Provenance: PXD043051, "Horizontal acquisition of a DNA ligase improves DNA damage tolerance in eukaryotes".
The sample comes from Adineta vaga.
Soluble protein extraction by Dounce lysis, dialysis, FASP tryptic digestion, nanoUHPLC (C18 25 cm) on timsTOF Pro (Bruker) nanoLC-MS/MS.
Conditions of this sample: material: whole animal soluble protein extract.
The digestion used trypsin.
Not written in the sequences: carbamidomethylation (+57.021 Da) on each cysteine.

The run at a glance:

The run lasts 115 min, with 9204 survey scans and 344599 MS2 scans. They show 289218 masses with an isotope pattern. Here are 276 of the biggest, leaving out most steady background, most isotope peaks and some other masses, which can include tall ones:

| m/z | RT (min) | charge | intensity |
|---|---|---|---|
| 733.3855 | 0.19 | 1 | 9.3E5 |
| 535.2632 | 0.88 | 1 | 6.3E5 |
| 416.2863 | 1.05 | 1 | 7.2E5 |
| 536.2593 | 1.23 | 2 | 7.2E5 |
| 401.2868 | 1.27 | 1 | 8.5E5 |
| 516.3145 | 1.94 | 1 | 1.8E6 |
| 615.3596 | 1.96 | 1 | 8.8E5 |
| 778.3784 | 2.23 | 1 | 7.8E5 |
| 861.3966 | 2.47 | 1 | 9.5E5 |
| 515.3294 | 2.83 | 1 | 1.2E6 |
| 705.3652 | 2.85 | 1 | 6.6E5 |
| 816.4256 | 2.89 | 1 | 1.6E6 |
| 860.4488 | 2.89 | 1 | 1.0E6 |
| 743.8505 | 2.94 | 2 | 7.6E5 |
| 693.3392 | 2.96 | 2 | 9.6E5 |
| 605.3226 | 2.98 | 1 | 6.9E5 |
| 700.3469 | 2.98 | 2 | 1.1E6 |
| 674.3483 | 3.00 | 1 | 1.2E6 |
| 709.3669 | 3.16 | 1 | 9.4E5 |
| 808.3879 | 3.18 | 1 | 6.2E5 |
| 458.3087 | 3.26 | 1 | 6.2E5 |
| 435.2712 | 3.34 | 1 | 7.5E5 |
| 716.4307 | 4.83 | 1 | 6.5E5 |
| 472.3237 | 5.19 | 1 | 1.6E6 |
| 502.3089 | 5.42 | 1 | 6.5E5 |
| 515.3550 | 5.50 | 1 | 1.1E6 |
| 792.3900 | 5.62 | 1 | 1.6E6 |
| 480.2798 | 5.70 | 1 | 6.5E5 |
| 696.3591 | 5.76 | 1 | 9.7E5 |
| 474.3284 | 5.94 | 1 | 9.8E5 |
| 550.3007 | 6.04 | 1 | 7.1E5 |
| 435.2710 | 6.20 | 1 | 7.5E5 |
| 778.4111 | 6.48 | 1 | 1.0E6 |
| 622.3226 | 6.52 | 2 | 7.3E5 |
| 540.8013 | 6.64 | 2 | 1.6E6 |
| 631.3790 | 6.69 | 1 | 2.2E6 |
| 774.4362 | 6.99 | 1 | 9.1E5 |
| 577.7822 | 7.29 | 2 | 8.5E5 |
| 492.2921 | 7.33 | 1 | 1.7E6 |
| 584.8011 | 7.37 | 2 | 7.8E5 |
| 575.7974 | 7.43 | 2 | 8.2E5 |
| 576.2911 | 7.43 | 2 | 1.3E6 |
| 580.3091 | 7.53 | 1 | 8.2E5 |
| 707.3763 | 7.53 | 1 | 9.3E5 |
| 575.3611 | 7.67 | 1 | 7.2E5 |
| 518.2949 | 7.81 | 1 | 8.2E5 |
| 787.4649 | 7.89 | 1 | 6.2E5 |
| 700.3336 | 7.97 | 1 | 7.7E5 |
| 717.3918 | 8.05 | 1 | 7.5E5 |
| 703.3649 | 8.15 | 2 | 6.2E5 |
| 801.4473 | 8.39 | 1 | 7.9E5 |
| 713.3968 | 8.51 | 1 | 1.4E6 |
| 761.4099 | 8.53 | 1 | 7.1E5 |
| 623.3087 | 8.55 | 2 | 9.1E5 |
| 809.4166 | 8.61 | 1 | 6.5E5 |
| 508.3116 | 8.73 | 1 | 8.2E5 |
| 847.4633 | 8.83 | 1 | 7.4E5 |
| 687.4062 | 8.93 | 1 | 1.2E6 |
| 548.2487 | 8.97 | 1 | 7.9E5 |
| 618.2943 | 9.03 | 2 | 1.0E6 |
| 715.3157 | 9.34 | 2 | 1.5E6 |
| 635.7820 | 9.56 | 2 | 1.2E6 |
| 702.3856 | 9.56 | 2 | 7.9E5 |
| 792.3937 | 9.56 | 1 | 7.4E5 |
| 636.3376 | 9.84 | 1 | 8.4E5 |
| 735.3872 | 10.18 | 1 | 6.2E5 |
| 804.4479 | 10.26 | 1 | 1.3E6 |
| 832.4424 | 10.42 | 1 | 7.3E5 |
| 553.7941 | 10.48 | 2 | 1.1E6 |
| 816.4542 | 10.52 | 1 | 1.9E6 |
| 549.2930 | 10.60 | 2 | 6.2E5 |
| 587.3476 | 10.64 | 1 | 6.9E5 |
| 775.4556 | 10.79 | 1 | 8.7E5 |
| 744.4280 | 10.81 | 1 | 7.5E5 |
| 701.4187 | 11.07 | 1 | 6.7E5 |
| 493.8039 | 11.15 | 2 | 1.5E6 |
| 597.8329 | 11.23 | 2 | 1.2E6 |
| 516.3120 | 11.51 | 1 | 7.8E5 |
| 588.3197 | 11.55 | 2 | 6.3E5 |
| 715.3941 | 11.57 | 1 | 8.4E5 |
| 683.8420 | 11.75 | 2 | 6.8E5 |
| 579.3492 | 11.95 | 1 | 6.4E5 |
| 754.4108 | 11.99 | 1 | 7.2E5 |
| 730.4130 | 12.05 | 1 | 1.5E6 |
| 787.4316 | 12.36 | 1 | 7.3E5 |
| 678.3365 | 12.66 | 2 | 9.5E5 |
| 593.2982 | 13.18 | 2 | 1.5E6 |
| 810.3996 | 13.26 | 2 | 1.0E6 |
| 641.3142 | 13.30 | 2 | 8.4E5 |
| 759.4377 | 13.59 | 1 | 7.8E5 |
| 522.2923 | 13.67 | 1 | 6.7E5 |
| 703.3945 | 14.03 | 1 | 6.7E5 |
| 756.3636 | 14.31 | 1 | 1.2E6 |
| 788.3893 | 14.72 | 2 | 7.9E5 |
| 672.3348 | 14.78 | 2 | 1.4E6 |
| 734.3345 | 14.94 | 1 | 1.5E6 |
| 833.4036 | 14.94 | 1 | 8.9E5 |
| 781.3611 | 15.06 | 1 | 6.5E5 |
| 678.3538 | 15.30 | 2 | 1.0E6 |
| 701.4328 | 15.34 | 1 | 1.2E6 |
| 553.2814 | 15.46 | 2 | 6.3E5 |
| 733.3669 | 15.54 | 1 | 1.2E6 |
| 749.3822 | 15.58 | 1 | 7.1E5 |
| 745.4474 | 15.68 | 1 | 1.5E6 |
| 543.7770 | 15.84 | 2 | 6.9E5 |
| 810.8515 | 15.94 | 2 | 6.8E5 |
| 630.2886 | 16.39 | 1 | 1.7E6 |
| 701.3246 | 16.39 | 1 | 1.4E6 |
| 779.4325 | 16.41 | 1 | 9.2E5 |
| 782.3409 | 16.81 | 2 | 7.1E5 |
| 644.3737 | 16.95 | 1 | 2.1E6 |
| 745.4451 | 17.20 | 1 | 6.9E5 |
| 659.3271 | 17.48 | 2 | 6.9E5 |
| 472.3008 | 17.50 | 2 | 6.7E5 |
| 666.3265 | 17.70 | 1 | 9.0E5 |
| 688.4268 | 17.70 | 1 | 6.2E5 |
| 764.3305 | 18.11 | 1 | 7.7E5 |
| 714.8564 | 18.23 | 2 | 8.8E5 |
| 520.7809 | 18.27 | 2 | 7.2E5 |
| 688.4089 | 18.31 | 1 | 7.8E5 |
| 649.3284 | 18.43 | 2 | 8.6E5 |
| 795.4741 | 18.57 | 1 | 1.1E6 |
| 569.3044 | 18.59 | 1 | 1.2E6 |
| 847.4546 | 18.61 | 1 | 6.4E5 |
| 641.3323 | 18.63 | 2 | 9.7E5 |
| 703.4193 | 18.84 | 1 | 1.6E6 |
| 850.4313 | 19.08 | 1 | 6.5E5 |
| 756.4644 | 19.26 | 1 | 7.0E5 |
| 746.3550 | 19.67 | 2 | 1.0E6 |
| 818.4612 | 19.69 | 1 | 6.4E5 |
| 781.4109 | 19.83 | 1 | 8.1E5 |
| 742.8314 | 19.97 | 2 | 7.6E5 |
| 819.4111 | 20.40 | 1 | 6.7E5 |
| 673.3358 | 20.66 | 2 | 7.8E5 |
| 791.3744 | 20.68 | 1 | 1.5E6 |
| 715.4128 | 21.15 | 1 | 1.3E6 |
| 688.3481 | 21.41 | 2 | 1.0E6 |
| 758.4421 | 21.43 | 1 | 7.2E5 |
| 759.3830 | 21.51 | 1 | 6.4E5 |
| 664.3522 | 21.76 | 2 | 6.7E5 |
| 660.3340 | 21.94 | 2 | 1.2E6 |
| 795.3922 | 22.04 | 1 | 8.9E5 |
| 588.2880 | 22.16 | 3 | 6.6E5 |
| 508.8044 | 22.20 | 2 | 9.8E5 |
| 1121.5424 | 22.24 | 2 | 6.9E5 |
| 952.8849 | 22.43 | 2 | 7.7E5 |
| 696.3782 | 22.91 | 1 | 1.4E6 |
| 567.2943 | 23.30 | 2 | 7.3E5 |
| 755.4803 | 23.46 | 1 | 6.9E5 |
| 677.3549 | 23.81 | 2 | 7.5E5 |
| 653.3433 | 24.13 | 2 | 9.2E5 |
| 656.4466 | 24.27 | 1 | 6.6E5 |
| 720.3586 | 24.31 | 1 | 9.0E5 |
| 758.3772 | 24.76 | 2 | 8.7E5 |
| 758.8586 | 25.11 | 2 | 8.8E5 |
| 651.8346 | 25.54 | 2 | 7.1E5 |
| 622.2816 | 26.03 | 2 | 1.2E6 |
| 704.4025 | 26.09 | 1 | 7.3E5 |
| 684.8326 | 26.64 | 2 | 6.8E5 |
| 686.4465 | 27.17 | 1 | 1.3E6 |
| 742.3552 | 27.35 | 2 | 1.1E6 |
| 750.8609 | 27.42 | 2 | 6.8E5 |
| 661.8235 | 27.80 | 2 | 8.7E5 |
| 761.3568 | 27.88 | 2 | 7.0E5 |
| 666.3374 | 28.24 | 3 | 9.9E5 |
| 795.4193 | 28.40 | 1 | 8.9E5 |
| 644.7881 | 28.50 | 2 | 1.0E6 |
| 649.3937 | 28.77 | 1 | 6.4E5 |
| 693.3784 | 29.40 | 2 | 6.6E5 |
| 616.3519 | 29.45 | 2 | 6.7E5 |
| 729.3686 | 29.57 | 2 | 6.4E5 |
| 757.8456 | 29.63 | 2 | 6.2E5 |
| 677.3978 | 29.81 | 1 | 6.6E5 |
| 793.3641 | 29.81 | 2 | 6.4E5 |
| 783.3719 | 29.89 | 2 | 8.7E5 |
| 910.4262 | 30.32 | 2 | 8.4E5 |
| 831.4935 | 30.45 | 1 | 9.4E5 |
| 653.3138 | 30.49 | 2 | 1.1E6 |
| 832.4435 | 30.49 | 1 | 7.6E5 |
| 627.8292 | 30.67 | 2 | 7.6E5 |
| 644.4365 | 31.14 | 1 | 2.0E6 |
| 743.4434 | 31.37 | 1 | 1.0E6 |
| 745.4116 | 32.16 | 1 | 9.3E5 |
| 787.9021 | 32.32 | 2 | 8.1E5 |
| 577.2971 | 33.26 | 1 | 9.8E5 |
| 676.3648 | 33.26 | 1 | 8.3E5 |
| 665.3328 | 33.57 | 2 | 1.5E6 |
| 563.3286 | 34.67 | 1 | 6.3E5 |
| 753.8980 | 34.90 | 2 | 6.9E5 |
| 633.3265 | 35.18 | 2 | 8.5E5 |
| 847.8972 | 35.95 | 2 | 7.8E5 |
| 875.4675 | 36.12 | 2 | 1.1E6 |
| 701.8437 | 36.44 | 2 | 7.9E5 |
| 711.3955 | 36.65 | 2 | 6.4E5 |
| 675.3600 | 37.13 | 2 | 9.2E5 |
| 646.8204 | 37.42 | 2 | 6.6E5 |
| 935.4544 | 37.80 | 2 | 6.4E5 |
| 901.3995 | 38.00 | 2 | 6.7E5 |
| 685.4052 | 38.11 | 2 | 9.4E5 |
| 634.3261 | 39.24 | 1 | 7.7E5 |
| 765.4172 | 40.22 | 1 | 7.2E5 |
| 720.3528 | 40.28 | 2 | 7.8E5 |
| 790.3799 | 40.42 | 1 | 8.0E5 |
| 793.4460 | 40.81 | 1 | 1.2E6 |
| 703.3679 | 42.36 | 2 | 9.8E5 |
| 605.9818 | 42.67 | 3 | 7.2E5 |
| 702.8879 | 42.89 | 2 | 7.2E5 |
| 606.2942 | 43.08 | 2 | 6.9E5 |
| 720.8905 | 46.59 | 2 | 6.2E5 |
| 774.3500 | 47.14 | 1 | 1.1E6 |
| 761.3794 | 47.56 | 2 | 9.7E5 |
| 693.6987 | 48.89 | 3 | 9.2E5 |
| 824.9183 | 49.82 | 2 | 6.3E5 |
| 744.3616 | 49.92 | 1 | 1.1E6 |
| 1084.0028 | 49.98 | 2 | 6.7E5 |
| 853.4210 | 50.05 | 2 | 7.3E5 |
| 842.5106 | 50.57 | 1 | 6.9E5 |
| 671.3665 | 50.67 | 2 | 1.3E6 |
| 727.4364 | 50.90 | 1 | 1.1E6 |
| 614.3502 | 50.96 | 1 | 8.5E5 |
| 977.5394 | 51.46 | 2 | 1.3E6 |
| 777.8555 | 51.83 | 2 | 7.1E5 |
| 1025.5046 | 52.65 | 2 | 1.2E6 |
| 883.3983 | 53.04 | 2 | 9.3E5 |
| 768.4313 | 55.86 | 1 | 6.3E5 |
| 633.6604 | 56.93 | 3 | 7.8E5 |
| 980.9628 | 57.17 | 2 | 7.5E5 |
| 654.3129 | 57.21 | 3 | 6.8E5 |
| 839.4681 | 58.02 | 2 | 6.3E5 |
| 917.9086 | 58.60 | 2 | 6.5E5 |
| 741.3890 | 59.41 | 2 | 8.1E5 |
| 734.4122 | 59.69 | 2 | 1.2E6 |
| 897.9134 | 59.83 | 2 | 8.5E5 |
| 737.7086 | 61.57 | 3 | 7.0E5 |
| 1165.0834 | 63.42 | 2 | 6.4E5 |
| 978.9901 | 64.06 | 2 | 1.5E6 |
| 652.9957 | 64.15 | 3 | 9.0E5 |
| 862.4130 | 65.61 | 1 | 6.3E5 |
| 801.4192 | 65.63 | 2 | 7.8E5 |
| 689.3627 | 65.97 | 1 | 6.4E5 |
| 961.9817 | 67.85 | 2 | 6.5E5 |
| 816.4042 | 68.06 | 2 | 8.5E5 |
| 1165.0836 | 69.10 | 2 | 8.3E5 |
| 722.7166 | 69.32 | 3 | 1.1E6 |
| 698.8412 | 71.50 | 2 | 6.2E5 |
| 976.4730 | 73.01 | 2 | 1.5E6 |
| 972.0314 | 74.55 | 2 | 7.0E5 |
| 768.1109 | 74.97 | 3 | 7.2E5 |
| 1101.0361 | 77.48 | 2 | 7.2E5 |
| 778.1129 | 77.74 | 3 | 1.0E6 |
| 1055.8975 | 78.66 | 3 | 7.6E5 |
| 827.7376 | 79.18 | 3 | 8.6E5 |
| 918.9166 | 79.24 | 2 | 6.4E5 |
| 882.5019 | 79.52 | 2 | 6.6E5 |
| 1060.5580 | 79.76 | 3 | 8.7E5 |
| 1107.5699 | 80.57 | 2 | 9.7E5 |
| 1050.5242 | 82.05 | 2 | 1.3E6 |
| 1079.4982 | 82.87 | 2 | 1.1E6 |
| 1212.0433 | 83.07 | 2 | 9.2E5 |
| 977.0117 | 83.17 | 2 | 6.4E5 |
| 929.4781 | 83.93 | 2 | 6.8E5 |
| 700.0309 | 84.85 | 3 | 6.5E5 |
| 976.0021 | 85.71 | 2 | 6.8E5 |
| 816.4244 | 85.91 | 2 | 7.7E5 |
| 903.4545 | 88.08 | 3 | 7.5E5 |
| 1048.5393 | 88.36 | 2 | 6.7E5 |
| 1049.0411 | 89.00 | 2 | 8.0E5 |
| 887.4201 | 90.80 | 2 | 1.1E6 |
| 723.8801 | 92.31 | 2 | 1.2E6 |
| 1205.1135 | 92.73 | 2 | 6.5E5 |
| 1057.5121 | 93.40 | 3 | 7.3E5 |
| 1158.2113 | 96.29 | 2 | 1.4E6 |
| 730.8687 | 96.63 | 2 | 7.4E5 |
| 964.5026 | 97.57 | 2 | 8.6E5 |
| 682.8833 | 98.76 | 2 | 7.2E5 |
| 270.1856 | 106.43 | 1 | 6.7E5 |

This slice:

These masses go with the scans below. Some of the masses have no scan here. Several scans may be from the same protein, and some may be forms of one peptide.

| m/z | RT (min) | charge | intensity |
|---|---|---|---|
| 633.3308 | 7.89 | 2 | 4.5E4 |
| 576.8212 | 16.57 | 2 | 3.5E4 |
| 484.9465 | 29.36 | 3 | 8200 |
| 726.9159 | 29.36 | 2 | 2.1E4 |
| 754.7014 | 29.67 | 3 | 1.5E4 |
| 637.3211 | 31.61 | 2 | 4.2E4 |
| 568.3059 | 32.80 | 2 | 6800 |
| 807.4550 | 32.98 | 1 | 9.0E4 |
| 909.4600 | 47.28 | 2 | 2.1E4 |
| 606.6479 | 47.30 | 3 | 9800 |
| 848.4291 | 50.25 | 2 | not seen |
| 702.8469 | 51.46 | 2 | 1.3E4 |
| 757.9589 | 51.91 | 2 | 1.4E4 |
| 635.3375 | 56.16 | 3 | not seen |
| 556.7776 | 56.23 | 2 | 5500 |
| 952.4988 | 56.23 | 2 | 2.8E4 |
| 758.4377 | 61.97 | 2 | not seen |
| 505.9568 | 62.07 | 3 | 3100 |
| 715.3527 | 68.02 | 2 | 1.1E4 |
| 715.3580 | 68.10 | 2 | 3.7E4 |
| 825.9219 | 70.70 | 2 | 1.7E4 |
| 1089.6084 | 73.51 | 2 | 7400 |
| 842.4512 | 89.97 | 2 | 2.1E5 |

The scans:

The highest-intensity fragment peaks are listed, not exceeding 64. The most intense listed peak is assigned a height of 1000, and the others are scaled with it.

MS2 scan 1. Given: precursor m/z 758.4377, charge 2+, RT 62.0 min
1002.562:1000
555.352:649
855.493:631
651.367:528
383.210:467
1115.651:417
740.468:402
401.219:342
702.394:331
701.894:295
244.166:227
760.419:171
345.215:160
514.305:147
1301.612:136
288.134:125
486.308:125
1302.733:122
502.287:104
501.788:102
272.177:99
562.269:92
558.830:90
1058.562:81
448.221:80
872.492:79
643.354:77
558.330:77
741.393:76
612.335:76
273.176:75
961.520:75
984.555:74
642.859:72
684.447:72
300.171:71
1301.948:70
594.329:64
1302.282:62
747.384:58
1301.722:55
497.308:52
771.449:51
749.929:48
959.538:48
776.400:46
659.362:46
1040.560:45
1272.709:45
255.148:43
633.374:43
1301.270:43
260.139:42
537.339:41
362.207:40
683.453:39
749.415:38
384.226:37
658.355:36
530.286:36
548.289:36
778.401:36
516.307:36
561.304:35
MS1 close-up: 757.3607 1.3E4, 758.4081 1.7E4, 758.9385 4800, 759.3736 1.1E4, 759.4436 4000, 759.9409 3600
Annotation:
y2: 244.17
internal TW-CO: 260.14
internal WL-CO: 272.18
internal TW: 288.13
internal WL: 300.17
y3: 345.22
b3-H2O: 383.21
b3: 401.22
internal FDGK: 448.22
a4: 486.31
y9^2+: 501.79
y9^2+ isotope: 502.29
b4: 514.31
y5-H2O: 537.34
internal TWLF: 548.29
y5: 555.35
y10^2+: 558.33
y10^2+ isotope: 558.83
internal WLFD: 562.27
y11-NH3^2+: 642.86
b5-H2O: 643.35
y11^2+: 651.37
y6: 683.45
y12^2+: 701.89
y12^2+ isotope: 702.39
y7: 740.47
precursor-NH3^2+: 749.93
b6: 776.40
y8: 855.49
b8: 961.52
y9-H2O: 984.56
y9: 1002.56
b9-H2O: 1040.56
b9: 1058.56
y10: 1115.65
b11: 1272.71
y11: 1301.72
First choice: ITWLFDGKPITPK
Conf.: confident
Next best: none
Protein: Ig-like domain-containing protein (XAT740_LOCUS19647, A0A814QZZ7, Adineta ricciae)

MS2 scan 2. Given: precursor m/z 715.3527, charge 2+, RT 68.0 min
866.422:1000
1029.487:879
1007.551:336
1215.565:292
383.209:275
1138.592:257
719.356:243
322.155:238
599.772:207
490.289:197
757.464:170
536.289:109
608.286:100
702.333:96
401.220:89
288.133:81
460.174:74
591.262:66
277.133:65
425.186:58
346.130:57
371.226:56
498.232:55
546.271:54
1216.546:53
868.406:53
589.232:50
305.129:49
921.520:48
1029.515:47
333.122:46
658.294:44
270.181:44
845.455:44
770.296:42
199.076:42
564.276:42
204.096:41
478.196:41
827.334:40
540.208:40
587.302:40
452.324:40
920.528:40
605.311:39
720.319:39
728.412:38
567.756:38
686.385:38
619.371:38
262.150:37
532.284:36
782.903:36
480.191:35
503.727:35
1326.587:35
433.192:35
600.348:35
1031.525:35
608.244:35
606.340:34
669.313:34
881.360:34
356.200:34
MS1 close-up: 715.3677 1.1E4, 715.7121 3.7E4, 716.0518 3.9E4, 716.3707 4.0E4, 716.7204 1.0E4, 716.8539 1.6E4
Annotation:
internal TW: 288.13
y3-H2O: 371.23
b3-H2O: 383.21
b3: 401.22
internal FNDT: 478.20
y4: 490.29
a4: 536.29
internal YFND: 540.21
b4-H2O: 546.27
b4: 564.28
y5-H2O: 587.30
y9-NH3^2+: 599.77
y5: 605.31
y9^2+: 608.29
y6-NH3: 702.33
y6: 719.36
y7: 866.42
y8: 1029.49
y9: 1215.57
First choice: LTWYFNDTEIK
Conf.: confident
Next best: none
Protein: Ig-like domain-containing protein (XAT740_LOCUS19647, A0A814QZZ7, Adineta ricciae)

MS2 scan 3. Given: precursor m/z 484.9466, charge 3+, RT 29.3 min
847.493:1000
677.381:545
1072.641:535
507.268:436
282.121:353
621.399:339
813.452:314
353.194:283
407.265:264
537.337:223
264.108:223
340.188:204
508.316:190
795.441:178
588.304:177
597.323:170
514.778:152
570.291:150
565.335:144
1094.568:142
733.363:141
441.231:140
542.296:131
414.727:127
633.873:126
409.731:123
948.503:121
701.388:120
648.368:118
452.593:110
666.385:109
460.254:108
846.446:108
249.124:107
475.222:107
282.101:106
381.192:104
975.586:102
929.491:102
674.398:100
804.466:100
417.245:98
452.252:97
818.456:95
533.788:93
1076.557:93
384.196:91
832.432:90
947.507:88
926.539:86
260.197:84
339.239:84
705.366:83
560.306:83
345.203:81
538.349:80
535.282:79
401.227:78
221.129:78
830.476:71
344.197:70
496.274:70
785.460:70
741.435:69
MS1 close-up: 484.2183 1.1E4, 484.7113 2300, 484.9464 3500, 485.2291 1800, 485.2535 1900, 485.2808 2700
Annotation:
y2: 260.20
internal SGH-H2O: 264.11
internal SGH: 282.12
internal PEI: 340.19
a4: 353.19
b4: 381.19
y3: 407.27
internal PKPE: 452.25
y4: 508.32
b10-H2O^2+: 514.78
internal PKPEI: 565.34
internal PEITF: 588.30
b11^2+: 597.32
y5: 621.40
y11^2+: 633.87
internal PKPEIT: 666.39
y12^2+: 677.38
internal PEITFL: 701.39
y7-NH3: 830.48
b8: 832.43
y7: 847.49
y8: 975.59
y9: 1072.64
First choice: VSGHPKPEITFLK
Conf.: confident
Next best: none
Protein: Ig-like domain-containing protein (XAT740_LOCUS19647, A0A814QZZ7, Adineta ricciae)

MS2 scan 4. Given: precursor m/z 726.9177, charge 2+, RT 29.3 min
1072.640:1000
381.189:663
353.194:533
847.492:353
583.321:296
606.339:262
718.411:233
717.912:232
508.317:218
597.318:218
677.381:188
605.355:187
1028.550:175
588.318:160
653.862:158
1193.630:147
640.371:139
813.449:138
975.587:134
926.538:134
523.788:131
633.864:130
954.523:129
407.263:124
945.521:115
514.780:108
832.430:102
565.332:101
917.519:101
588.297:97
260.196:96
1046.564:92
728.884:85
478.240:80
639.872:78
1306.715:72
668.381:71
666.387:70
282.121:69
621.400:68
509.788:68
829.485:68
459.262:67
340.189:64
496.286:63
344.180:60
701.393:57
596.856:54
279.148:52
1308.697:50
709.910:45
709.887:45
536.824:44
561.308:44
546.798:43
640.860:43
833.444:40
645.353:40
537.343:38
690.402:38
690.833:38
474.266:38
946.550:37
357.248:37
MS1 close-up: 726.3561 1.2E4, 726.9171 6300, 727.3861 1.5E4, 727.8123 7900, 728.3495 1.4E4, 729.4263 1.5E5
Same neutral mass as scan 3, at another charge and at about the same time. Shared peaks include scan 3's y3, y4, y5, y7, y8, y9, y11^2+ and y12^2+.
Annotation:
y2: 260.20
internal SGH: 282.12
internal PEI: 340.19
internal EIT: 344.18
a4: 353.19
b4: 381.19
y3: 407.26
b5: 478.24
y4: 508.32
b10-H2O^2+: 514.78
b10^2+: 523.79
y9^2+: 536.82
internal PKPEI: 565.33
b6-H2O: 588.32
b11^2+: 597.32
y10^2+: 605.36
b6: 606.34
y5: 621.40
y11^2+: 633.86
b12-NH3^2+: 645.35
b12^2+: 653.86
internal PKPEIT: 666.39
y12-H2O^2+: 668.38
y12^2+: 677.38
precursor-H2O^2+: 717.91
precursor-H2O^2+ isotope: 718.41
y7-H2O: 829.49
b8: 832.43
y7: 847.49
a9: 917.52
b9: 945.52
y8: 975.59
b10-H2O: 1028.55
b10: 1046.56
y9: 1072.64
b11: 1193.63
b12: 1306.72
First choice: VSGHPKPEITFLK
Conf.: confident
Next best: none
Protein: Ig-like domain-containing protein (XAT740_LOCUS19647, A0A814QZZ7, Adineta ricciae)

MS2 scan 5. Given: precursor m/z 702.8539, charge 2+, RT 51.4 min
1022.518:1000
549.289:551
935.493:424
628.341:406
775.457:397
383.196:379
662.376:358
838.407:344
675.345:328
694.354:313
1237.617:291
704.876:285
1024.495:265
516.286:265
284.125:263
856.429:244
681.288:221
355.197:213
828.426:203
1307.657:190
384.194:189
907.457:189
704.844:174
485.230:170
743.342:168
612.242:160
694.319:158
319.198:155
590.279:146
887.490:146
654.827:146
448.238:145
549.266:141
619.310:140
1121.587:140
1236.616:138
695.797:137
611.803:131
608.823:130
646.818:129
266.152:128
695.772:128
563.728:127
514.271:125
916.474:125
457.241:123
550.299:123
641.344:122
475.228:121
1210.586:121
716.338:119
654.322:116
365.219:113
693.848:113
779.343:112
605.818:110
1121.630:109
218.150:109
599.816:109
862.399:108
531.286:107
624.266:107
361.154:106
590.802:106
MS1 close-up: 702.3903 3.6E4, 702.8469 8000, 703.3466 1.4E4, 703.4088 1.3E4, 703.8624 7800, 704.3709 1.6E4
Annotation:
y2: 218.15
b3: 284.13
y3: 319.20
a4: 355.20
internal SCL: 361.15
b4: 383.20
y4: 448.24
y5-H2O: 531.29
y5: 549.29
b6-H2O: 612.24
y12^2+: 654.32
y12^2+ isotope: 654.83
y6: 662.38
precursor-H2O^2+: 693.85
precursor-NH3^2+: 694.35
b7: 743.34
y7: 775.46
a8: 828.43
b8-H2O: 838.41
b8: 856.43
y8: 935.49
y9: 1022.52
y10: 1121.59
y11: 1236.62
y12: 1307.66
First choice: PADVSCLLTETAK
Conf.: confident
Next best: none
Protein: Ig-like domain-containing protein (XAT740_LOCUS19647, A0A814QZZ7, Adineta ricciae)

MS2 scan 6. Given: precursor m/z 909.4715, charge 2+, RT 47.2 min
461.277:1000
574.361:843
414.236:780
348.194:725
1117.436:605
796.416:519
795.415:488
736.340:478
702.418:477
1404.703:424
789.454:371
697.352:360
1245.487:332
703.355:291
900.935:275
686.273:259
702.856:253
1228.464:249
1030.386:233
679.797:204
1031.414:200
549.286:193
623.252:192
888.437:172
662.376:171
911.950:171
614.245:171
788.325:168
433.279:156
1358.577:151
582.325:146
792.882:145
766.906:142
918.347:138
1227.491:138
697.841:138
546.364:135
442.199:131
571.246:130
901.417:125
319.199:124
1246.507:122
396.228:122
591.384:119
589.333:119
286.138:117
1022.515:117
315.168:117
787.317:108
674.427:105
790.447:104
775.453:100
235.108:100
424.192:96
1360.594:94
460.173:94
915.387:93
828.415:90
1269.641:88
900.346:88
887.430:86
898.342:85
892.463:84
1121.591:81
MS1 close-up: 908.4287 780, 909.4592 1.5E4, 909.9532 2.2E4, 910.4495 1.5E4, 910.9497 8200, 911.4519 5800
Compared with scan 5, this peptide measures about 413.24 Da heavier. The peaks in common include that scan's y3, y5, y6, y7, y9 and y10. Shifted by that mass: scan 5's b3 to 697.35 (b7 here), b4 to 796.42 (b8 here), b8 to 1269.64 (b12 here).
Annotation:
b3: 286.14
internal EGK: 315.17
y3: 319.20
b4-H2O: 396.23
b4: 414.24
y5: 549.29
b6: 582.33
y6: 662.38
b7: 697.35
y13^2+: 702.86
y13^2+ isotope: 703.36
y14^2+: 766.91
y7: 775.45
y15^2+: 795.42
b8: 796.42
y9: 1022.52
y10: 1121.59
b12: 1269.64
y13: 1404.70
First choice: VEGKPADVSCLLTETAK
Conf.: confident
Next best: none
Protein: Ig-like domain-containing protein (XAT740_LOCUS19647, A0A814QZZ7, Adineta ricciae)

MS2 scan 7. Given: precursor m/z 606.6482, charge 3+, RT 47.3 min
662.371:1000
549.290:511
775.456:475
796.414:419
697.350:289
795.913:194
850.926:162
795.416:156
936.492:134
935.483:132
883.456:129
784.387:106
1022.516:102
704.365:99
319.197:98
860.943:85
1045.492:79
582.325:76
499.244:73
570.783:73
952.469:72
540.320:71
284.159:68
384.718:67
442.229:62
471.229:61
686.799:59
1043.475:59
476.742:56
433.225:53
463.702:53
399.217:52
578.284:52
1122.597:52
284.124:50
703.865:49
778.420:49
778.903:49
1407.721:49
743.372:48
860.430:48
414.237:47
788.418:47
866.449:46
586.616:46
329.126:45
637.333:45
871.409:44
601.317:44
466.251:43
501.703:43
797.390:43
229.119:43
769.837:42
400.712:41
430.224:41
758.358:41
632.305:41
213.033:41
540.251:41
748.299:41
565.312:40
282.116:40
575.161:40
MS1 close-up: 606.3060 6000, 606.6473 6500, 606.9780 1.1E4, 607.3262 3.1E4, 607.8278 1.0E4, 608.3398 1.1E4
The same neutral mass as scan 6, in a different charge state and at about the same time. The peaks in common include scan 6's b7, b8, y3, y5, y6, y7, y9 and y15^2+.
Annotation:
b2: 229.12
internal PAD: 284.12
y3: 319.20
b4: 414.24
y4-H2O: 430.22
b9-H2O^2+: 433.23
b9^2+: 442.23
y5: 549.29
b6: 582.33
y6: 662.37
b7: 697.35
y7: 775.46
b8-H2O: 778.42
y15^2+: 795.42
y15^2+ isotope: 795.91
b8: 796.41
y16-H2O^2+: 850.93
b9: 883.46
y8: 935.48
y8 isotope: 936.49
y9: 1022.52
b10: 1043.48
First choice: VEGKPADVSCLLTETAK
Conf.: confident
Next best: none
Protein: Ig-like domain-containing protein (XAT740_LOCUS19647, A0A814QZZ7, Adineta ricciae)

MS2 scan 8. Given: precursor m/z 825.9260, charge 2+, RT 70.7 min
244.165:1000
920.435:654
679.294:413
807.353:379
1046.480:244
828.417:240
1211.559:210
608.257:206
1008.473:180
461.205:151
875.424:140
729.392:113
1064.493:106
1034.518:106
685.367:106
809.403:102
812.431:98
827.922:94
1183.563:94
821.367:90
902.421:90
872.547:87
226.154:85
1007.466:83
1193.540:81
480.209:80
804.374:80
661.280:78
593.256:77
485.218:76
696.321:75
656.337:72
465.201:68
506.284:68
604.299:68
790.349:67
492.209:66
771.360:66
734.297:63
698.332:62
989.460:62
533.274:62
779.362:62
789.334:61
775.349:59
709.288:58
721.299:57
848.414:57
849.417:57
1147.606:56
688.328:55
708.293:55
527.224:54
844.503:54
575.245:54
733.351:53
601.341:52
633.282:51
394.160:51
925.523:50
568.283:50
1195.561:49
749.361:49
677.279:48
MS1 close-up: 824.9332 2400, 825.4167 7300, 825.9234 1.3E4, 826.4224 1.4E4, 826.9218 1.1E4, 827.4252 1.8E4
Annotation:
y2-H2O: 226.15
y2: 244.17
internal TYE: 394.16
b4-H2O: 461.21
internal TYEA: 465.20
internal YEAQ: 492.21
b5: 608.26
b6-H2O: 661.28
b6: 679.29
a7: 779.36
b7-H2O: 789.33
b7: 807.35
y8: 844.50
b8-H2O: 902.42
b8: 920.44
b9-H2O: 989.46
b9: 1007.47
b10-H2O: 1046.48
b10: 1064.49
a11: 1183.56
b11-H2O: 1193.54
b11: 1211.56
First choice: DVTYEAQLSGFPVPK
Conf.: confident
Next best: none
Protein: Ig-like domain-containing protein (XAT740_LOCUS19647, A0A814QZZ7, Adineta ricciae)

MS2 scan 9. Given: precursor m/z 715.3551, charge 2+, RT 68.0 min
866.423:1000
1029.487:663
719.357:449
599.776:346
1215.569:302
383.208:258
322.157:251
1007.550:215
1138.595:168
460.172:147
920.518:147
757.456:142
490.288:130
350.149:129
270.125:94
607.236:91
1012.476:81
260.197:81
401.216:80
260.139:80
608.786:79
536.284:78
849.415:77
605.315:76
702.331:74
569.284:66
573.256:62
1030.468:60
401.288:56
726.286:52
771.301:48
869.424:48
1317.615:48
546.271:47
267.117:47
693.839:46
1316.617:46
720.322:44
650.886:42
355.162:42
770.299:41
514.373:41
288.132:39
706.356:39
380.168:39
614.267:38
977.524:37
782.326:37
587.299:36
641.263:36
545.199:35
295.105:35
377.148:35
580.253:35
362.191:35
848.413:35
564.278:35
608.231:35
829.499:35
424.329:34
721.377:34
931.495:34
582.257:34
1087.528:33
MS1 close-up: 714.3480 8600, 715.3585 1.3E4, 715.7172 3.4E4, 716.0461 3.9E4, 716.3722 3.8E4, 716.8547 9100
Same precursor as scan 2 and at about the same time. Recurring here: scan 2's b3, b4, y4, y5, y6, y7, y8 and y9.
Annotation:
internal TW-CO: 260.14
y2: 260.20
internal TW-H2O: 270.13
internal TW: 288.13
internal WY-CO: 322.16
internal WY: 350.15
internal FND: 377.15
b3-H2O: 383.21
b3: 401.22
y4: 490.29
a4: 536.28
b4-H2O: 546.27
b4: 564.28
y5-H2O: 587.30
y9-NH3^2+: 599.78
y5: 605.32
y6-NH3: 702.33
y6: 719.36
y7-H2O: 848.41
y7: 866.42
y8: 1029.49
y9: 1215.57
y10: 1316.62
y10 isotope: 1317.62
First choice: LTWYFNDTEIK
Conf.: confident
Next best: none
Protein: Ig-like domain-containing protein (XAT740_LOCUS19647, A0A814QZZ7, Adineta ricciae)

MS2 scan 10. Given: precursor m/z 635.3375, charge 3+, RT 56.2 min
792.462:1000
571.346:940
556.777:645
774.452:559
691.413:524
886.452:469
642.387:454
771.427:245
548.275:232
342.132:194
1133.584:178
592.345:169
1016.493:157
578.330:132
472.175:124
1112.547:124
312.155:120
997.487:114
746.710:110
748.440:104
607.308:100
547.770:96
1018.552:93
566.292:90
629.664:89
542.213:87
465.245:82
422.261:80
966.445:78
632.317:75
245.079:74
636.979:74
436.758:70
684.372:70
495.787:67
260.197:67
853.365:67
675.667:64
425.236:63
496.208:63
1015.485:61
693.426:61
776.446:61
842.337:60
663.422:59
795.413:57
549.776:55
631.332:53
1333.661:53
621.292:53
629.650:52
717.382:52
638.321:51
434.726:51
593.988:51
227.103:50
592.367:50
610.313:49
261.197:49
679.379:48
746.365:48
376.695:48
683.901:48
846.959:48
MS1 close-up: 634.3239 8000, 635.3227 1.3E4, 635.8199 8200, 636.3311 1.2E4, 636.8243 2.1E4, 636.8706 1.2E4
Annotation:
internal PE: 227.10
y2: 260.20
internal PVD: 312.16
internal PED: 342.13
internal PVDI: 425.24
y8-H2O^2+: 434.73
internal IHDV: 465.25
internal PEDEA: 542.21
y10-H2O^2+: 547.77
y10^2+: 556.78
y5: 571.35
b5: 592.35
precursor-NH3^3+: 629.66
y6: 642.39
a6: 663.42
b6: 691.41
y7: 771.43
b7-H2O: 774.45
b7: 792.46
y8: 886.45
y9-H2O: 997.49
y9: 1015.49
b9: 1018.55
y10: 1112.55
b10: 1133.58
b12: 1333.66
First choice: LIIHDVTPEDEAPVDIK
Conf.: confident
Next best: none
Protein: Ig-like domain-containing protein (XAT740_LOCUS19647, A0A814QZZ7, Adineta ricciae)

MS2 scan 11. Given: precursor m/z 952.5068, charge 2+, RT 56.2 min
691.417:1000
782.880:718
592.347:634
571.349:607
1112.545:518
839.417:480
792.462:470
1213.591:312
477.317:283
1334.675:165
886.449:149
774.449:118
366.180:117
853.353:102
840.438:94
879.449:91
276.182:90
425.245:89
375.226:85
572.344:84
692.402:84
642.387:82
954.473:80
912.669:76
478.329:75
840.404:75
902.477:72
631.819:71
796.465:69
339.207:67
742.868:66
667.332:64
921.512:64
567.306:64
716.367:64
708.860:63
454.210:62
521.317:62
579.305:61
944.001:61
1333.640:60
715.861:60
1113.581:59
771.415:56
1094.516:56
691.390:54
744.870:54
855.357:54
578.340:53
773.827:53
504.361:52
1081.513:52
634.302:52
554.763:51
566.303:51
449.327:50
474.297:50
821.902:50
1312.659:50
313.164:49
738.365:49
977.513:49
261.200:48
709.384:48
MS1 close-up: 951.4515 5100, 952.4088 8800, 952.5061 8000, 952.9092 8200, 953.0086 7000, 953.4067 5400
The same neutral mass as scan 10, in a different charge state and at about the same time. Recurring here: scan 10's b6, b7, b12, y5, y6, y7, y8 and y10.
Annotation:
y3: 375.23
y4: 474.30
b4: 477.32
b10^2+: 567.31
y5: 571.35
b5: 592.35
b11^2+: 631.82
y6: 642.39
b12^2+: 667.33
b6: 691.42
b13^2+: 715.86
b13^2+ isotope: 716.37
y7: 771.42
b7-H2O: 774.45
y14^2+: 782.88
b7: 792.46
y15^2+: 839.42
b16^2+: 879.45
y8: 886.45
precursor-NH3^2+: 944.00
y10-H2O: 1094.52
y10: 1112.55
y11: 1213.59
y12: 1312.66
b12: 1333.64
First choice: LIIHDVTPEDEAPVDIK
Conf.: confident
Next best: none
Protein: Ig-like domain-containing protein (XAT740_LOCUS19647, A0A814QZZ7, Adineta ricciae)

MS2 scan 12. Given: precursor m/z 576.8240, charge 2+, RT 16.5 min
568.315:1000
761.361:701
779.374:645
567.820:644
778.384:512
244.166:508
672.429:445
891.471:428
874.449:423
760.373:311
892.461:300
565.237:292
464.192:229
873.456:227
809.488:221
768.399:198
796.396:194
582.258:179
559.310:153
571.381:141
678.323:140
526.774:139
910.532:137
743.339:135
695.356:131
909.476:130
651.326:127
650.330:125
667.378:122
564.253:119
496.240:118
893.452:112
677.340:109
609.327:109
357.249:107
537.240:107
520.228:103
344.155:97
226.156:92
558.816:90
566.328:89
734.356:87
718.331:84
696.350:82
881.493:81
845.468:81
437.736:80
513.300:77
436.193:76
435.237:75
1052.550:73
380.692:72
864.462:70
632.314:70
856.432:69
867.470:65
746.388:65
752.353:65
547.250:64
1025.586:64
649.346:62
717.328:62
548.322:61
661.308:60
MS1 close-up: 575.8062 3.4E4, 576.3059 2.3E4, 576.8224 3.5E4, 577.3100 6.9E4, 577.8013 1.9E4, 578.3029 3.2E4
Annotation:
y2-H2O: 226.16
y2: 244.17
b3: 344.16
y3: 357.25
b4-NH3: 464.19
b5-H2O: 564.25
b5-NH3: 565.24
precursor-H2O^2+: 567.82
precursor-NH3^2+: 568.32
y5: 571.38
b5: 582.26
y6: 672.43
b6-H2O: 677.34
b6-NH3: 678.32
b6: 695.36
a7: 768.40
b7-H2O: 778.38
b7-NH3: 779.37
b7: 796.40
y7: 809.49
b8-H2O: 891.47
b8-NH3: 892.46
b8: 909.48
y8: 910.53
First choice: QNTHTLTLPK
Conf.: confident
Next best: none
Protein: Ig-like domain-containing protein (XAT740_LOCUS19647, A0A814QZZ7, Adineta ricciae)

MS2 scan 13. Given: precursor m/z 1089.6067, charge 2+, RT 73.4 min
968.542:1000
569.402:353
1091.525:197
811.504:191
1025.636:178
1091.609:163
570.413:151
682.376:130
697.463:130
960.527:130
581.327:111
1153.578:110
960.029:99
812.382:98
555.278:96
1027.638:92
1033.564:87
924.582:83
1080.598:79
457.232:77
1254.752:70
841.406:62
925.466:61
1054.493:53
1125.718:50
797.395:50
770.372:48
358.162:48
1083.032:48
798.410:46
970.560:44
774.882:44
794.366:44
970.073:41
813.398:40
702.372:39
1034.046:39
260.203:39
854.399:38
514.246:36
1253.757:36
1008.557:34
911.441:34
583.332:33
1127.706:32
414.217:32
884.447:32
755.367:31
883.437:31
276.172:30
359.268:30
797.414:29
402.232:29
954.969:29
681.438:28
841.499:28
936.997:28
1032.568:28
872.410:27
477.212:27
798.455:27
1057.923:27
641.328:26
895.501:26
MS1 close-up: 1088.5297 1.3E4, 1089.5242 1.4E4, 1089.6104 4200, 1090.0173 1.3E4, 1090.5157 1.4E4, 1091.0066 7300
Annotation:
y3: 359.27
internal PQLTD: 555.28
y5: 569.40
b5: 581.33
b6: 682.38
y6: 697.46
b7: 797.40
y7: 811.50
y8: 924.58
b17^2+: 960.03
b17^2+ isotope: 960.53
y17^2+: 968.54
y9: 1025.64
precursor-H2O^2+: 1080.60
y11: 1253.76
First choice: IEPQLTDKEVTLNQPLVLK
Conf.: probable
Next best: none
Protein: Ig-like domain-containing protein (XAT740_LOCUS19647, A0A814QZZ7, Adineta ricciae)

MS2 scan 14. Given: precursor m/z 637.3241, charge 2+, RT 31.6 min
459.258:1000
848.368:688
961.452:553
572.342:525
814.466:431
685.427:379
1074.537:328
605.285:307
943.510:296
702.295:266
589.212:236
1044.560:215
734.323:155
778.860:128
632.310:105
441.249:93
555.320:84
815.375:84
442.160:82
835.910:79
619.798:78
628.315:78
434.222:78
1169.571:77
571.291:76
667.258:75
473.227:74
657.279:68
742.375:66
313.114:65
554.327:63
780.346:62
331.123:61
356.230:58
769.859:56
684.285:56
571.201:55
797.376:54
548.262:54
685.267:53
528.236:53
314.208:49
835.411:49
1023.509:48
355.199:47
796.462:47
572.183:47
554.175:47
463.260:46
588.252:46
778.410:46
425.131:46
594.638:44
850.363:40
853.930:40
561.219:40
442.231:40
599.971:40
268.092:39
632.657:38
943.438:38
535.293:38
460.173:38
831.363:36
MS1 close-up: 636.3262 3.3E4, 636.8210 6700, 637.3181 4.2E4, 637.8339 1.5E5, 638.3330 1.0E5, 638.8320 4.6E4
Annotation:
b3-H2O: 313.11
b3: 331.12
y4-H2O: 441.25
b4-H2O: 442.16
y4-NH3: 442.23
y4: 459.26
b4: 460.17
y8-H2O^2+: 463.26
internal TEEI: 473.23
y5-H2O: 554.33
y5-NH3: 555.32
a5: 561.22
b5-H2O: 571.20
y10-H2O^2+: 571.29
b5-NH3: 572.18
y5: 572.34
b5: 589.21
precursor-H2O^2+: 628.32
b6-H2O: 684.29
b6-NH3: 685.27
y6: 685.43
b6: 702.30
y7-H2O: 796.46
b7-H2O: 797.38
y7: 814.47
b7: 815.38
y8: 943.51
y9: 1044.56
First choice: NDTEEILPTNK
Conf.: probable
Next best: none
Protein: Ig-like domain-containing protein (XAT740_LOCUS19647, A0A814QZZ7, Adineta ricciae)

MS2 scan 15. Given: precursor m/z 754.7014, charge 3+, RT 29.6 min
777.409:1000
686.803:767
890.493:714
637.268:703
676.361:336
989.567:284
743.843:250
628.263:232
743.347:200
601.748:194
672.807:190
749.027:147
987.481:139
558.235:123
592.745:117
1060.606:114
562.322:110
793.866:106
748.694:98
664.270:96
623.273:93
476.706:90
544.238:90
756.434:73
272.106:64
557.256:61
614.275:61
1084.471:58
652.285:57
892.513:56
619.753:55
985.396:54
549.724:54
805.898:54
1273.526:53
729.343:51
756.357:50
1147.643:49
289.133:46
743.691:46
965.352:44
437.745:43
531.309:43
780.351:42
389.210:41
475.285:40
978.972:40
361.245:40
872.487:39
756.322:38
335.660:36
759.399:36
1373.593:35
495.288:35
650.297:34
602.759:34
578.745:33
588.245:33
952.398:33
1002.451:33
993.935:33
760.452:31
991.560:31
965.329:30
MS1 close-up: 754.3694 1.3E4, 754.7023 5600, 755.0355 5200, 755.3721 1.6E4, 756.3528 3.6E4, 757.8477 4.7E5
Annotation: -
First choice: unknown

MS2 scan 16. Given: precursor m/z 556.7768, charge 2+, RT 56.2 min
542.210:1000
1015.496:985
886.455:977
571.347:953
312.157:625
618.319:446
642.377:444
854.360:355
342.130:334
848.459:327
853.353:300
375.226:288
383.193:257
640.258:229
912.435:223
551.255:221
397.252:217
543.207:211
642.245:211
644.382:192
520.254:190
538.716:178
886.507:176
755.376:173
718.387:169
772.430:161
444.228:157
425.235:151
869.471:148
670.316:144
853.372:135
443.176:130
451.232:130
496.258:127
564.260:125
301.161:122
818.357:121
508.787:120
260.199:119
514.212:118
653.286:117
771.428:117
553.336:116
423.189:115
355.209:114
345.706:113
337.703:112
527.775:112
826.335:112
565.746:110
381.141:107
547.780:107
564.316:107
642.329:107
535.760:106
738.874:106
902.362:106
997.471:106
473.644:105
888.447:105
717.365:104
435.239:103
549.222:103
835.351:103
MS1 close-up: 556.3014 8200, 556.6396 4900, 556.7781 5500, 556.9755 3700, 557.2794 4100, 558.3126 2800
Against scan 10, the neutral mass is about 791.45 Da lighter. Shared peaks include scan 10's y2, y5, y6, y7, y8 and y9. Shifted by that mass: that scan's b10 to 342.13 (b3 here), b12 to 542.21 (b5 here).
Annotation:
y2: 260.20
internal PVD: 312.16
b3: 342.13
y3: 375.23
internal APVD: 383.19
a5: 514.21
b5: 542.21
precursor-H2O^2+: 547.78
y5-H2O: 553.34
y5: 571.35
y6: 642.38
y7: 771.43
b8-H2O: 835.35
b8: 853.35
y8: 886.46
y9: 1015.50
First choice: PEDEAPVDIK
Conf.: confident
Next best: none
Protein: Ig-like domain-containing protein (XAT740_LOCUS19647, A0A814QZZ7, Adineta ricciae)

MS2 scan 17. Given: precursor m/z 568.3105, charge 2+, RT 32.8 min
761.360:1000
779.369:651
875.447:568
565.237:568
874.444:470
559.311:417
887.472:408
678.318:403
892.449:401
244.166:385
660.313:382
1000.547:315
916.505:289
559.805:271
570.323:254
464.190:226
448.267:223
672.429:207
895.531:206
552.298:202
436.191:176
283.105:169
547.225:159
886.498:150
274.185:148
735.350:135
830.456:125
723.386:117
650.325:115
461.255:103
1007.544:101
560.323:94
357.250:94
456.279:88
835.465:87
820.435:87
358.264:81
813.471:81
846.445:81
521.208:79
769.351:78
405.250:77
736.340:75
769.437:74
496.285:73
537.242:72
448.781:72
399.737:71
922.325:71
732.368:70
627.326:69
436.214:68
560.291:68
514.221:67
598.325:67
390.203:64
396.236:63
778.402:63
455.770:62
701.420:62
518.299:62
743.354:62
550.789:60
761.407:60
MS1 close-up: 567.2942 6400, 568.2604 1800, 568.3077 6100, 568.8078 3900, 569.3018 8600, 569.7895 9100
Against scan 12, the neutral mass is about 17.03 Da lighter. Recurring here: that scan's y2, y3 and y6. Moved by the same mass: scan 12's b5 to 565.24, b6 to 678.32, b7 to 779.37, b8 to 892.45.
Annotation:
y2: 244.17
y3: 357.25
y7^2+: 405.25
a4: 436.19
y8^2+: 455.77
b4: 464.19
a5: 537.24
b5-H2O: 547.23
b5: 565.24
a6: 650.33
b6-H2O: 660.31
y6: 672.43
b6: 678.32
b7-H2O: 761.36
b7: 779.37
b8-H2O: 874.44
b8: 892.45
y9-NH3: 1007.54
First choice: (pyro)-QNTHTLTLPK
Conf.: confident
Next best: none
Protein: Ig-like domain-containing protein (XAT740_LOCUS19647, A0A814QZZ7, Adineta ricciae)

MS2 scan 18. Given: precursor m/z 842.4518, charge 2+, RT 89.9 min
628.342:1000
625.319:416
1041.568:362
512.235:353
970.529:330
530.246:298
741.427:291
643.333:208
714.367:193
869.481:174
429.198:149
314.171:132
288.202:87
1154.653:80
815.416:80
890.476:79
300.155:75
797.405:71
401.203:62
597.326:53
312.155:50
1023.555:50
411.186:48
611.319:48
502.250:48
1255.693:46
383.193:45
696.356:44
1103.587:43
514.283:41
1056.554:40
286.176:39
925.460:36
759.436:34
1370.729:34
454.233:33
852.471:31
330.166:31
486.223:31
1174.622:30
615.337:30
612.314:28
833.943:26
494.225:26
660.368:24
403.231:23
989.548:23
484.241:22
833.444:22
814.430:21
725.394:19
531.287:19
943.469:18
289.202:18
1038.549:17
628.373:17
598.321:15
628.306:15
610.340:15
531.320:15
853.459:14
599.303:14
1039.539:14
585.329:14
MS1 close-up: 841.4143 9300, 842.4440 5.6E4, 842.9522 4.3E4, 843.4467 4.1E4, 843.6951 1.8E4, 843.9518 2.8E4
Annotation:
y2: 288.20
internal AEL: 314.17
b4-NH3: 411.19
b5-NH3: 512.24
y5: 585.33
b6: 628.34
y6-H2O: 696.36
y6: 714.37
y7-H2O: 797.41
y7: 815.42
precursor-H2O^2+: 833.44
precursor-NH3^2+: 833.94
b8: 869.48
b9: 970.53
y9-H2O: 1038.55
y9-NH3: 1039.54
y9: 1056.55
First choice: VNDVTVQITEPAELR
Conf.: probable
Next best: none
Protein: Ig-like domain-containing protein (XAT740_LOCUS19647, A0A814QZZ7, Adineta ricciae)

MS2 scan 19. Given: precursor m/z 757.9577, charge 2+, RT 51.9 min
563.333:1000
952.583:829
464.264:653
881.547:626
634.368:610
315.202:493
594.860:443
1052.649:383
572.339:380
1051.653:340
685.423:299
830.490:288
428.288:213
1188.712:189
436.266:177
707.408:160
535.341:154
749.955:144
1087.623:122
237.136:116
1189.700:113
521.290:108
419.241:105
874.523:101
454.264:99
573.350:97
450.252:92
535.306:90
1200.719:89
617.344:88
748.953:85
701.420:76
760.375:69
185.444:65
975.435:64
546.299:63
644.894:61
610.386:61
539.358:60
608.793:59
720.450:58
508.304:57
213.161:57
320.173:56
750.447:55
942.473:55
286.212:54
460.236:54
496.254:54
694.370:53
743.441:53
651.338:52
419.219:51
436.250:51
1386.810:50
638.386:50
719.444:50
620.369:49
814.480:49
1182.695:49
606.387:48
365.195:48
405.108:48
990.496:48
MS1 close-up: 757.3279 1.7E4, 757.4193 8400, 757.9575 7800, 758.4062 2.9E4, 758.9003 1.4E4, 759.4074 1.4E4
Annotation:
internal VI: 213.16
internal VH: 237.14
y3: 315.20
y4: 428.29
a4: 436.27
internal PVIGS: 454.26
b4: 464.26
b11-H2O^2+: 535.31
b5-NH3: 546.30
b5: 563.33
y6: 572.34
y12^2+: 594.86
b6-NH3: 617.34
b6: 634.37
y7: 685.42
y14^2+: 701.42
precursor-H2O^2+: 748.95
b8: 830.49
y9: 881.55
y10: 952.58
y11: 1051.65
y11 isotope: 1052.65
b11: 1087.62
b12-H2O: 1182.70
y12: 1188.71
b12: 1200.72
First choice: LNVHVAPVIGSLPAK
Conf.: confident
Next best: none
Protein: Ig-like domain-containing protein (XAT740_LOCUS19647, A0A814QZZ7, Adineta ricciae)

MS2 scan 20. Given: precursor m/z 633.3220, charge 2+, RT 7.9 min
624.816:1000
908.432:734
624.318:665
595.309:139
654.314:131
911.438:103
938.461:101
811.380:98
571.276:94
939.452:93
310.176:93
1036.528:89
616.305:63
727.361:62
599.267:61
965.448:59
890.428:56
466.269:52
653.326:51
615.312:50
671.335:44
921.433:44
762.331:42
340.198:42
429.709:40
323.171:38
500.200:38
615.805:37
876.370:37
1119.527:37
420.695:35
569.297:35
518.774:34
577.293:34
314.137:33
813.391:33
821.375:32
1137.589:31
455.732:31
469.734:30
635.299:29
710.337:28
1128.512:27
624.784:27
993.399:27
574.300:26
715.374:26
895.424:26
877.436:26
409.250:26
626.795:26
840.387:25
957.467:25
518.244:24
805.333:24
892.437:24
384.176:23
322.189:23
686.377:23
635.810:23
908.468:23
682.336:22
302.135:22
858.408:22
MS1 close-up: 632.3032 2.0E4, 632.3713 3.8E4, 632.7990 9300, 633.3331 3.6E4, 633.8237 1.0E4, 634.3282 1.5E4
Annotation:
y2: 310.18
internal PTD: 314.14
b3-H2O: 340.20
y3: 409.25
b8-NH3^2+: 420.70
y4: 466.27
b9-H2O^2+: 469.73
internal PTDEG: 500.20
y9^2+: 518.77
y10^2+: 569.30
y5-H2O: 577.29
y5: 595.31
internal PTDEGV: 599.27
precursor-H2O^2+: 624.32
precursor-NH3^2+: 624.82
b6-H2O: 653.33
b6-NH3: 654.31
b6: 671.34
y6: 710.34
y7: 811.38
b8-NH3: 840.39
y8-H2O: 890.43
y8: 908.43
b9-H2O: 938.46
b9-NH3: 939.45
y9: 1036.53
b10: 1119.53
y10: 1137.59
First choice: QTKPTDEGVYK
Conf.: confident
Next best: none
Protein: Ig-like domain-containing protein (XAT740_LOCUS19647, A0A814QZZ7, Adineta ricciae)

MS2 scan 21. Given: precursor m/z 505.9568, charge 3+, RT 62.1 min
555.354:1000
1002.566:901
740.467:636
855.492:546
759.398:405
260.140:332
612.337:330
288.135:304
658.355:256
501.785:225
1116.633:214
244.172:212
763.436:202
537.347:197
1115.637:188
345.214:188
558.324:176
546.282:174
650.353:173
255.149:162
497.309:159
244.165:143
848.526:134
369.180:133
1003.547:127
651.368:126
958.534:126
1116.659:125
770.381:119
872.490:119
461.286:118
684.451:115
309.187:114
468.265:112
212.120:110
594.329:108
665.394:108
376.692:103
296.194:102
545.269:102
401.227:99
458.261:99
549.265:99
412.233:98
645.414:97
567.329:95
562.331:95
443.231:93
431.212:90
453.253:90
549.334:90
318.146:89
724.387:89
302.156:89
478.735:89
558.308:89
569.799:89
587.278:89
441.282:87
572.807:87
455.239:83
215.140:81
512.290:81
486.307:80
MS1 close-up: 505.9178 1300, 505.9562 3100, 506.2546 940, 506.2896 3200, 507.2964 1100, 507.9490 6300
Same neutral mass as scan 1, in a different charge state and at about the same time. The peaks in common include scan 1's y5, y7, y8, y9, y9^2+, y10, y10^2+ and y11^2+.
Annotation:
b2: 215.14
y2: 244.17
y3: 345.21
y12^3+: 468.27
y9^2+: 501.79
y5-H2O: 537.35
y5: 555.35
y10^2+: 558.32
y11^2+: 651.37
y7: 740.47
y8: 855.49
y9: 1002.57
y10: 1115.64
y10 isotope: 1116.63
First choice: ITWLFDGKPITPK
Conf.: confident
Next best: none
Protein: Ig-like domain-containing protein (XAT740_LOCUS19647, A0A814QZZ7, Adineta ricciae)

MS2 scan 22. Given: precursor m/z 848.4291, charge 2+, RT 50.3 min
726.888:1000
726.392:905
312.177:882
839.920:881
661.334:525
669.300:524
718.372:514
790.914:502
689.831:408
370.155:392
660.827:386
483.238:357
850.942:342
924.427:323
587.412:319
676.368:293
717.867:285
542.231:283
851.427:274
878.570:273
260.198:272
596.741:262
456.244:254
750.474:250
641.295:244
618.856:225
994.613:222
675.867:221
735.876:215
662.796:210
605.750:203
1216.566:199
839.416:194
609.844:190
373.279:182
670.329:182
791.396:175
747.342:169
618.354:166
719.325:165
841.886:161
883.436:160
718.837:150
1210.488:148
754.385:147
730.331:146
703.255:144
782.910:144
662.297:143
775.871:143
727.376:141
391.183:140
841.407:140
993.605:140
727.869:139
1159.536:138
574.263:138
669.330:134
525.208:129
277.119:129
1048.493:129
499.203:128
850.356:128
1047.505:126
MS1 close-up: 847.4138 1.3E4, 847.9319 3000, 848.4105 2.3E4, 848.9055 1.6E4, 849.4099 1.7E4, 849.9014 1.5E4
Annotation:
y2: 260.20
y3: 373.28
y5: 587.41
b10-H2O^2+: 596.74
b10^2+: 605.75
y10-NH3^2+: 609.84
y10^2+: 618.35
y10^2+ isotope: 618.86
b11^2+: 662.30
b11^2+ isotope: 662.80
y11^2+: 675.87
y11^2+ isotope: 676.37
b6: 703.26
y12-NH3^2+: 717.87
b12^2+: 718.84
y12^2+: 726.39
y12^2+ isotope: 726.89
y6: 750.47
y13^2+: 790.91
precursor-H2O^2+: 839.42
precursor-NH3^2+: 839.92
y7: 878.57
y8: 993.61
b10: 1210.49
First choice: DETDNQDKYTLLIK
Conf.: confident
Next best: none
Protein: Ig-like domain-containing protein (XAT740_LOCUS19647, A0A814QZZ7, Adineta ricciae)

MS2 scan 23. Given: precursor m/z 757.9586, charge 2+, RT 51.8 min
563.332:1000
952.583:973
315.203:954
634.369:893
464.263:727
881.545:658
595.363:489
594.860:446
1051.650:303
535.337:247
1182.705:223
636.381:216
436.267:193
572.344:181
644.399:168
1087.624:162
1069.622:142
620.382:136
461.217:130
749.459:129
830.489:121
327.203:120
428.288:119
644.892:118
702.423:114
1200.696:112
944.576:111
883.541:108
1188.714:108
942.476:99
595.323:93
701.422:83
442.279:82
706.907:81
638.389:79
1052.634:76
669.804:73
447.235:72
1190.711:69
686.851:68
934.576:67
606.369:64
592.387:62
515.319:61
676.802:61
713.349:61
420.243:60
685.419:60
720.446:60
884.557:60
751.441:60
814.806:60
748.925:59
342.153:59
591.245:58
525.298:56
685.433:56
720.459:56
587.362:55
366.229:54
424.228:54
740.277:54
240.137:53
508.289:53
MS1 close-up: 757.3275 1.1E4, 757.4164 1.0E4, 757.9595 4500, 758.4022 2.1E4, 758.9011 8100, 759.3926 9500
The same precursor as scan 19 and at about the same time. The peaks in common include scan 19's y6, y7, y9, y10, y11, y12, y12^2+ and y14^2+.
Annotation:
y3: 315.20
b3: 327.20
y4: 428.29
a4: 436.27
b4-NH3: 447.24
b4: 464.26
y5: 515.32
a5: 535.34
b5: 563.33
y6: 572.34
y12^2+: 594.86
y12^2+ isotope: 595.36
a6: 606.37
b6: 634.37
y13^2+: 644.40
y7: 685.42
y14^2+: 701.42
b8: 830.49
y9: 881.55
y10-H2O: 934.58
y10: 952.58
y11: 1051.65
b11-H2O: 1069.62
b11: 1087.62
b12-H2O: 1182.71
y12: 1188.71
b12: 1200.70
First choice: LNVHVAPVIGSLPAK
Conf.: confident
Next best: none
Protein: Ig-like domain-containing protein (XAT740_LOCUS19647, A0A814QZZ7, Adineta ricciae)

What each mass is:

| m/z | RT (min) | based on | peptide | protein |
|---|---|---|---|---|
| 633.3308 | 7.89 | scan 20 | QTKPTDEGVYK | Ig-like domain-containing protein (A0A814QZZ7) |
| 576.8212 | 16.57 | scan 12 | QNTHTLTLPK | Ig-like domain-containing protein (A0A814QZZ7) |
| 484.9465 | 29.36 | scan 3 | VSGHPKPEITFLK | Ig-like domain-containing protein (A0A814QZZ7) |
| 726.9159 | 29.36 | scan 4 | VSGHPKPEITFLK | Ig-like domain-containing protein (A0A814QZZ7) |
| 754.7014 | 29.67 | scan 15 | unknown | - |
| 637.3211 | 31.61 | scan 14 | NDTEEILPTNK | Ig-like domain-containing protein (A0A814QZZ7) |
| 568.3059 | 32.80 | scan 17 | (pyro)-QNTHTLTLPK | Ig-like domain-containing protein (A0A814QZZ7) |
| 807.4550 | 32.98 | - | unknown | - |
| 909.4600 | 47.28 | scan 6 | VEGKPADVSCLLTETAK | Ig-like domain-containing protein (A0A814QZZ7) |
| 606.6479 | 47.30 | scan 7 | VEGKPADVSCLLTETAK | Ig-like domain-containing protein (A0A814QZZ7) |
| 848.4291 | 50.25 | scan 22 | DETDNQDKYTLLIK | Ig-like domain-containing protein (A0A814QZZ7) |
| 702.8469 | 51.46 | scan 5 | PADVSCLLTETAK | Ig-like domain-containing protein (A0A814QZZ7) |
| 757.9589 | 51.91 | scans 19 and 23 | LNVHVAPVIGSLPAK | Ig-like domain-containing protein (A0A814QZZ7) |
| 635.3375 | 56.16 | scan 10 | LIIHDVTPEDEAPVDIK | Ig-like domain-containing protein (A0A814QZZ7) |
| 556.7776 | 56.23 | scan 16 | PEDEAPVDIK | Ig-like domain-containing protein (A0A814QZZ7) |
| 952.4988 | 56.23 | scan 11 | LIIHDVTPEDEAPVDIK | Ig-like domain-containing protein (A0A814QZZ7) |
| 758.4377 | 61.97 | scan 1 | ITWLFDGKPITPK | Ig-like domain-containing protein (A0A814QZZ7) |
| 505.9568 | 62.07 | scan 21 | ITWLFDGKPITPK | Ig-like domain-containing protein (A0A814QZZ7) |
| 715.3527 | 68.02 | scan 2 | LTWYFNDTEIK | Ig-like domain-containing protein (A0A814QZZ7) |
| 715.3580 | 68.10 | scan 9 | LTWYFNDTEIK | Ig-like domain-containing protein (A0A814QZZ7) |
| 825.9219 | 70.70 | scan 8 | DVTYEAQLSGFPVPK | Ig-like domain-containing protein (A0A814QZZ7) |
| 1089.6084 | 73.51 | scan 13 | IEPQLTDKEVTLNQPLVLK | Ig-like domain-containing protein (A0A814QZZ7) |
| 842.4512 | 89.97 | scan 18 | VNDVTVQITEPAELR | Ig-like domain-containing protein (A0A814QZZ7) |

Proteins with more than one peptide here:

- Scans 1, 2, 3, 4, 5, 6, 7, 8, 9, 10, 11, 12, 13, 14, 16, 17, 18, 19, 20, 21, 22 and 23: 15 peptides of Ig-like domain-containing protein (XAT740_LOCUS19647, A0A814QZZ7, Adineta ricciae). These scans cover residues 3614-3627, 3697-3706, 3744-3758, 3872-3882, 3965-3977, 4087-4103, 4125-4143, 4247-4257, 4311-4327, 4518-4532, 4662-4672, 4688-4702 and 4717-4729 of its 6079 residues.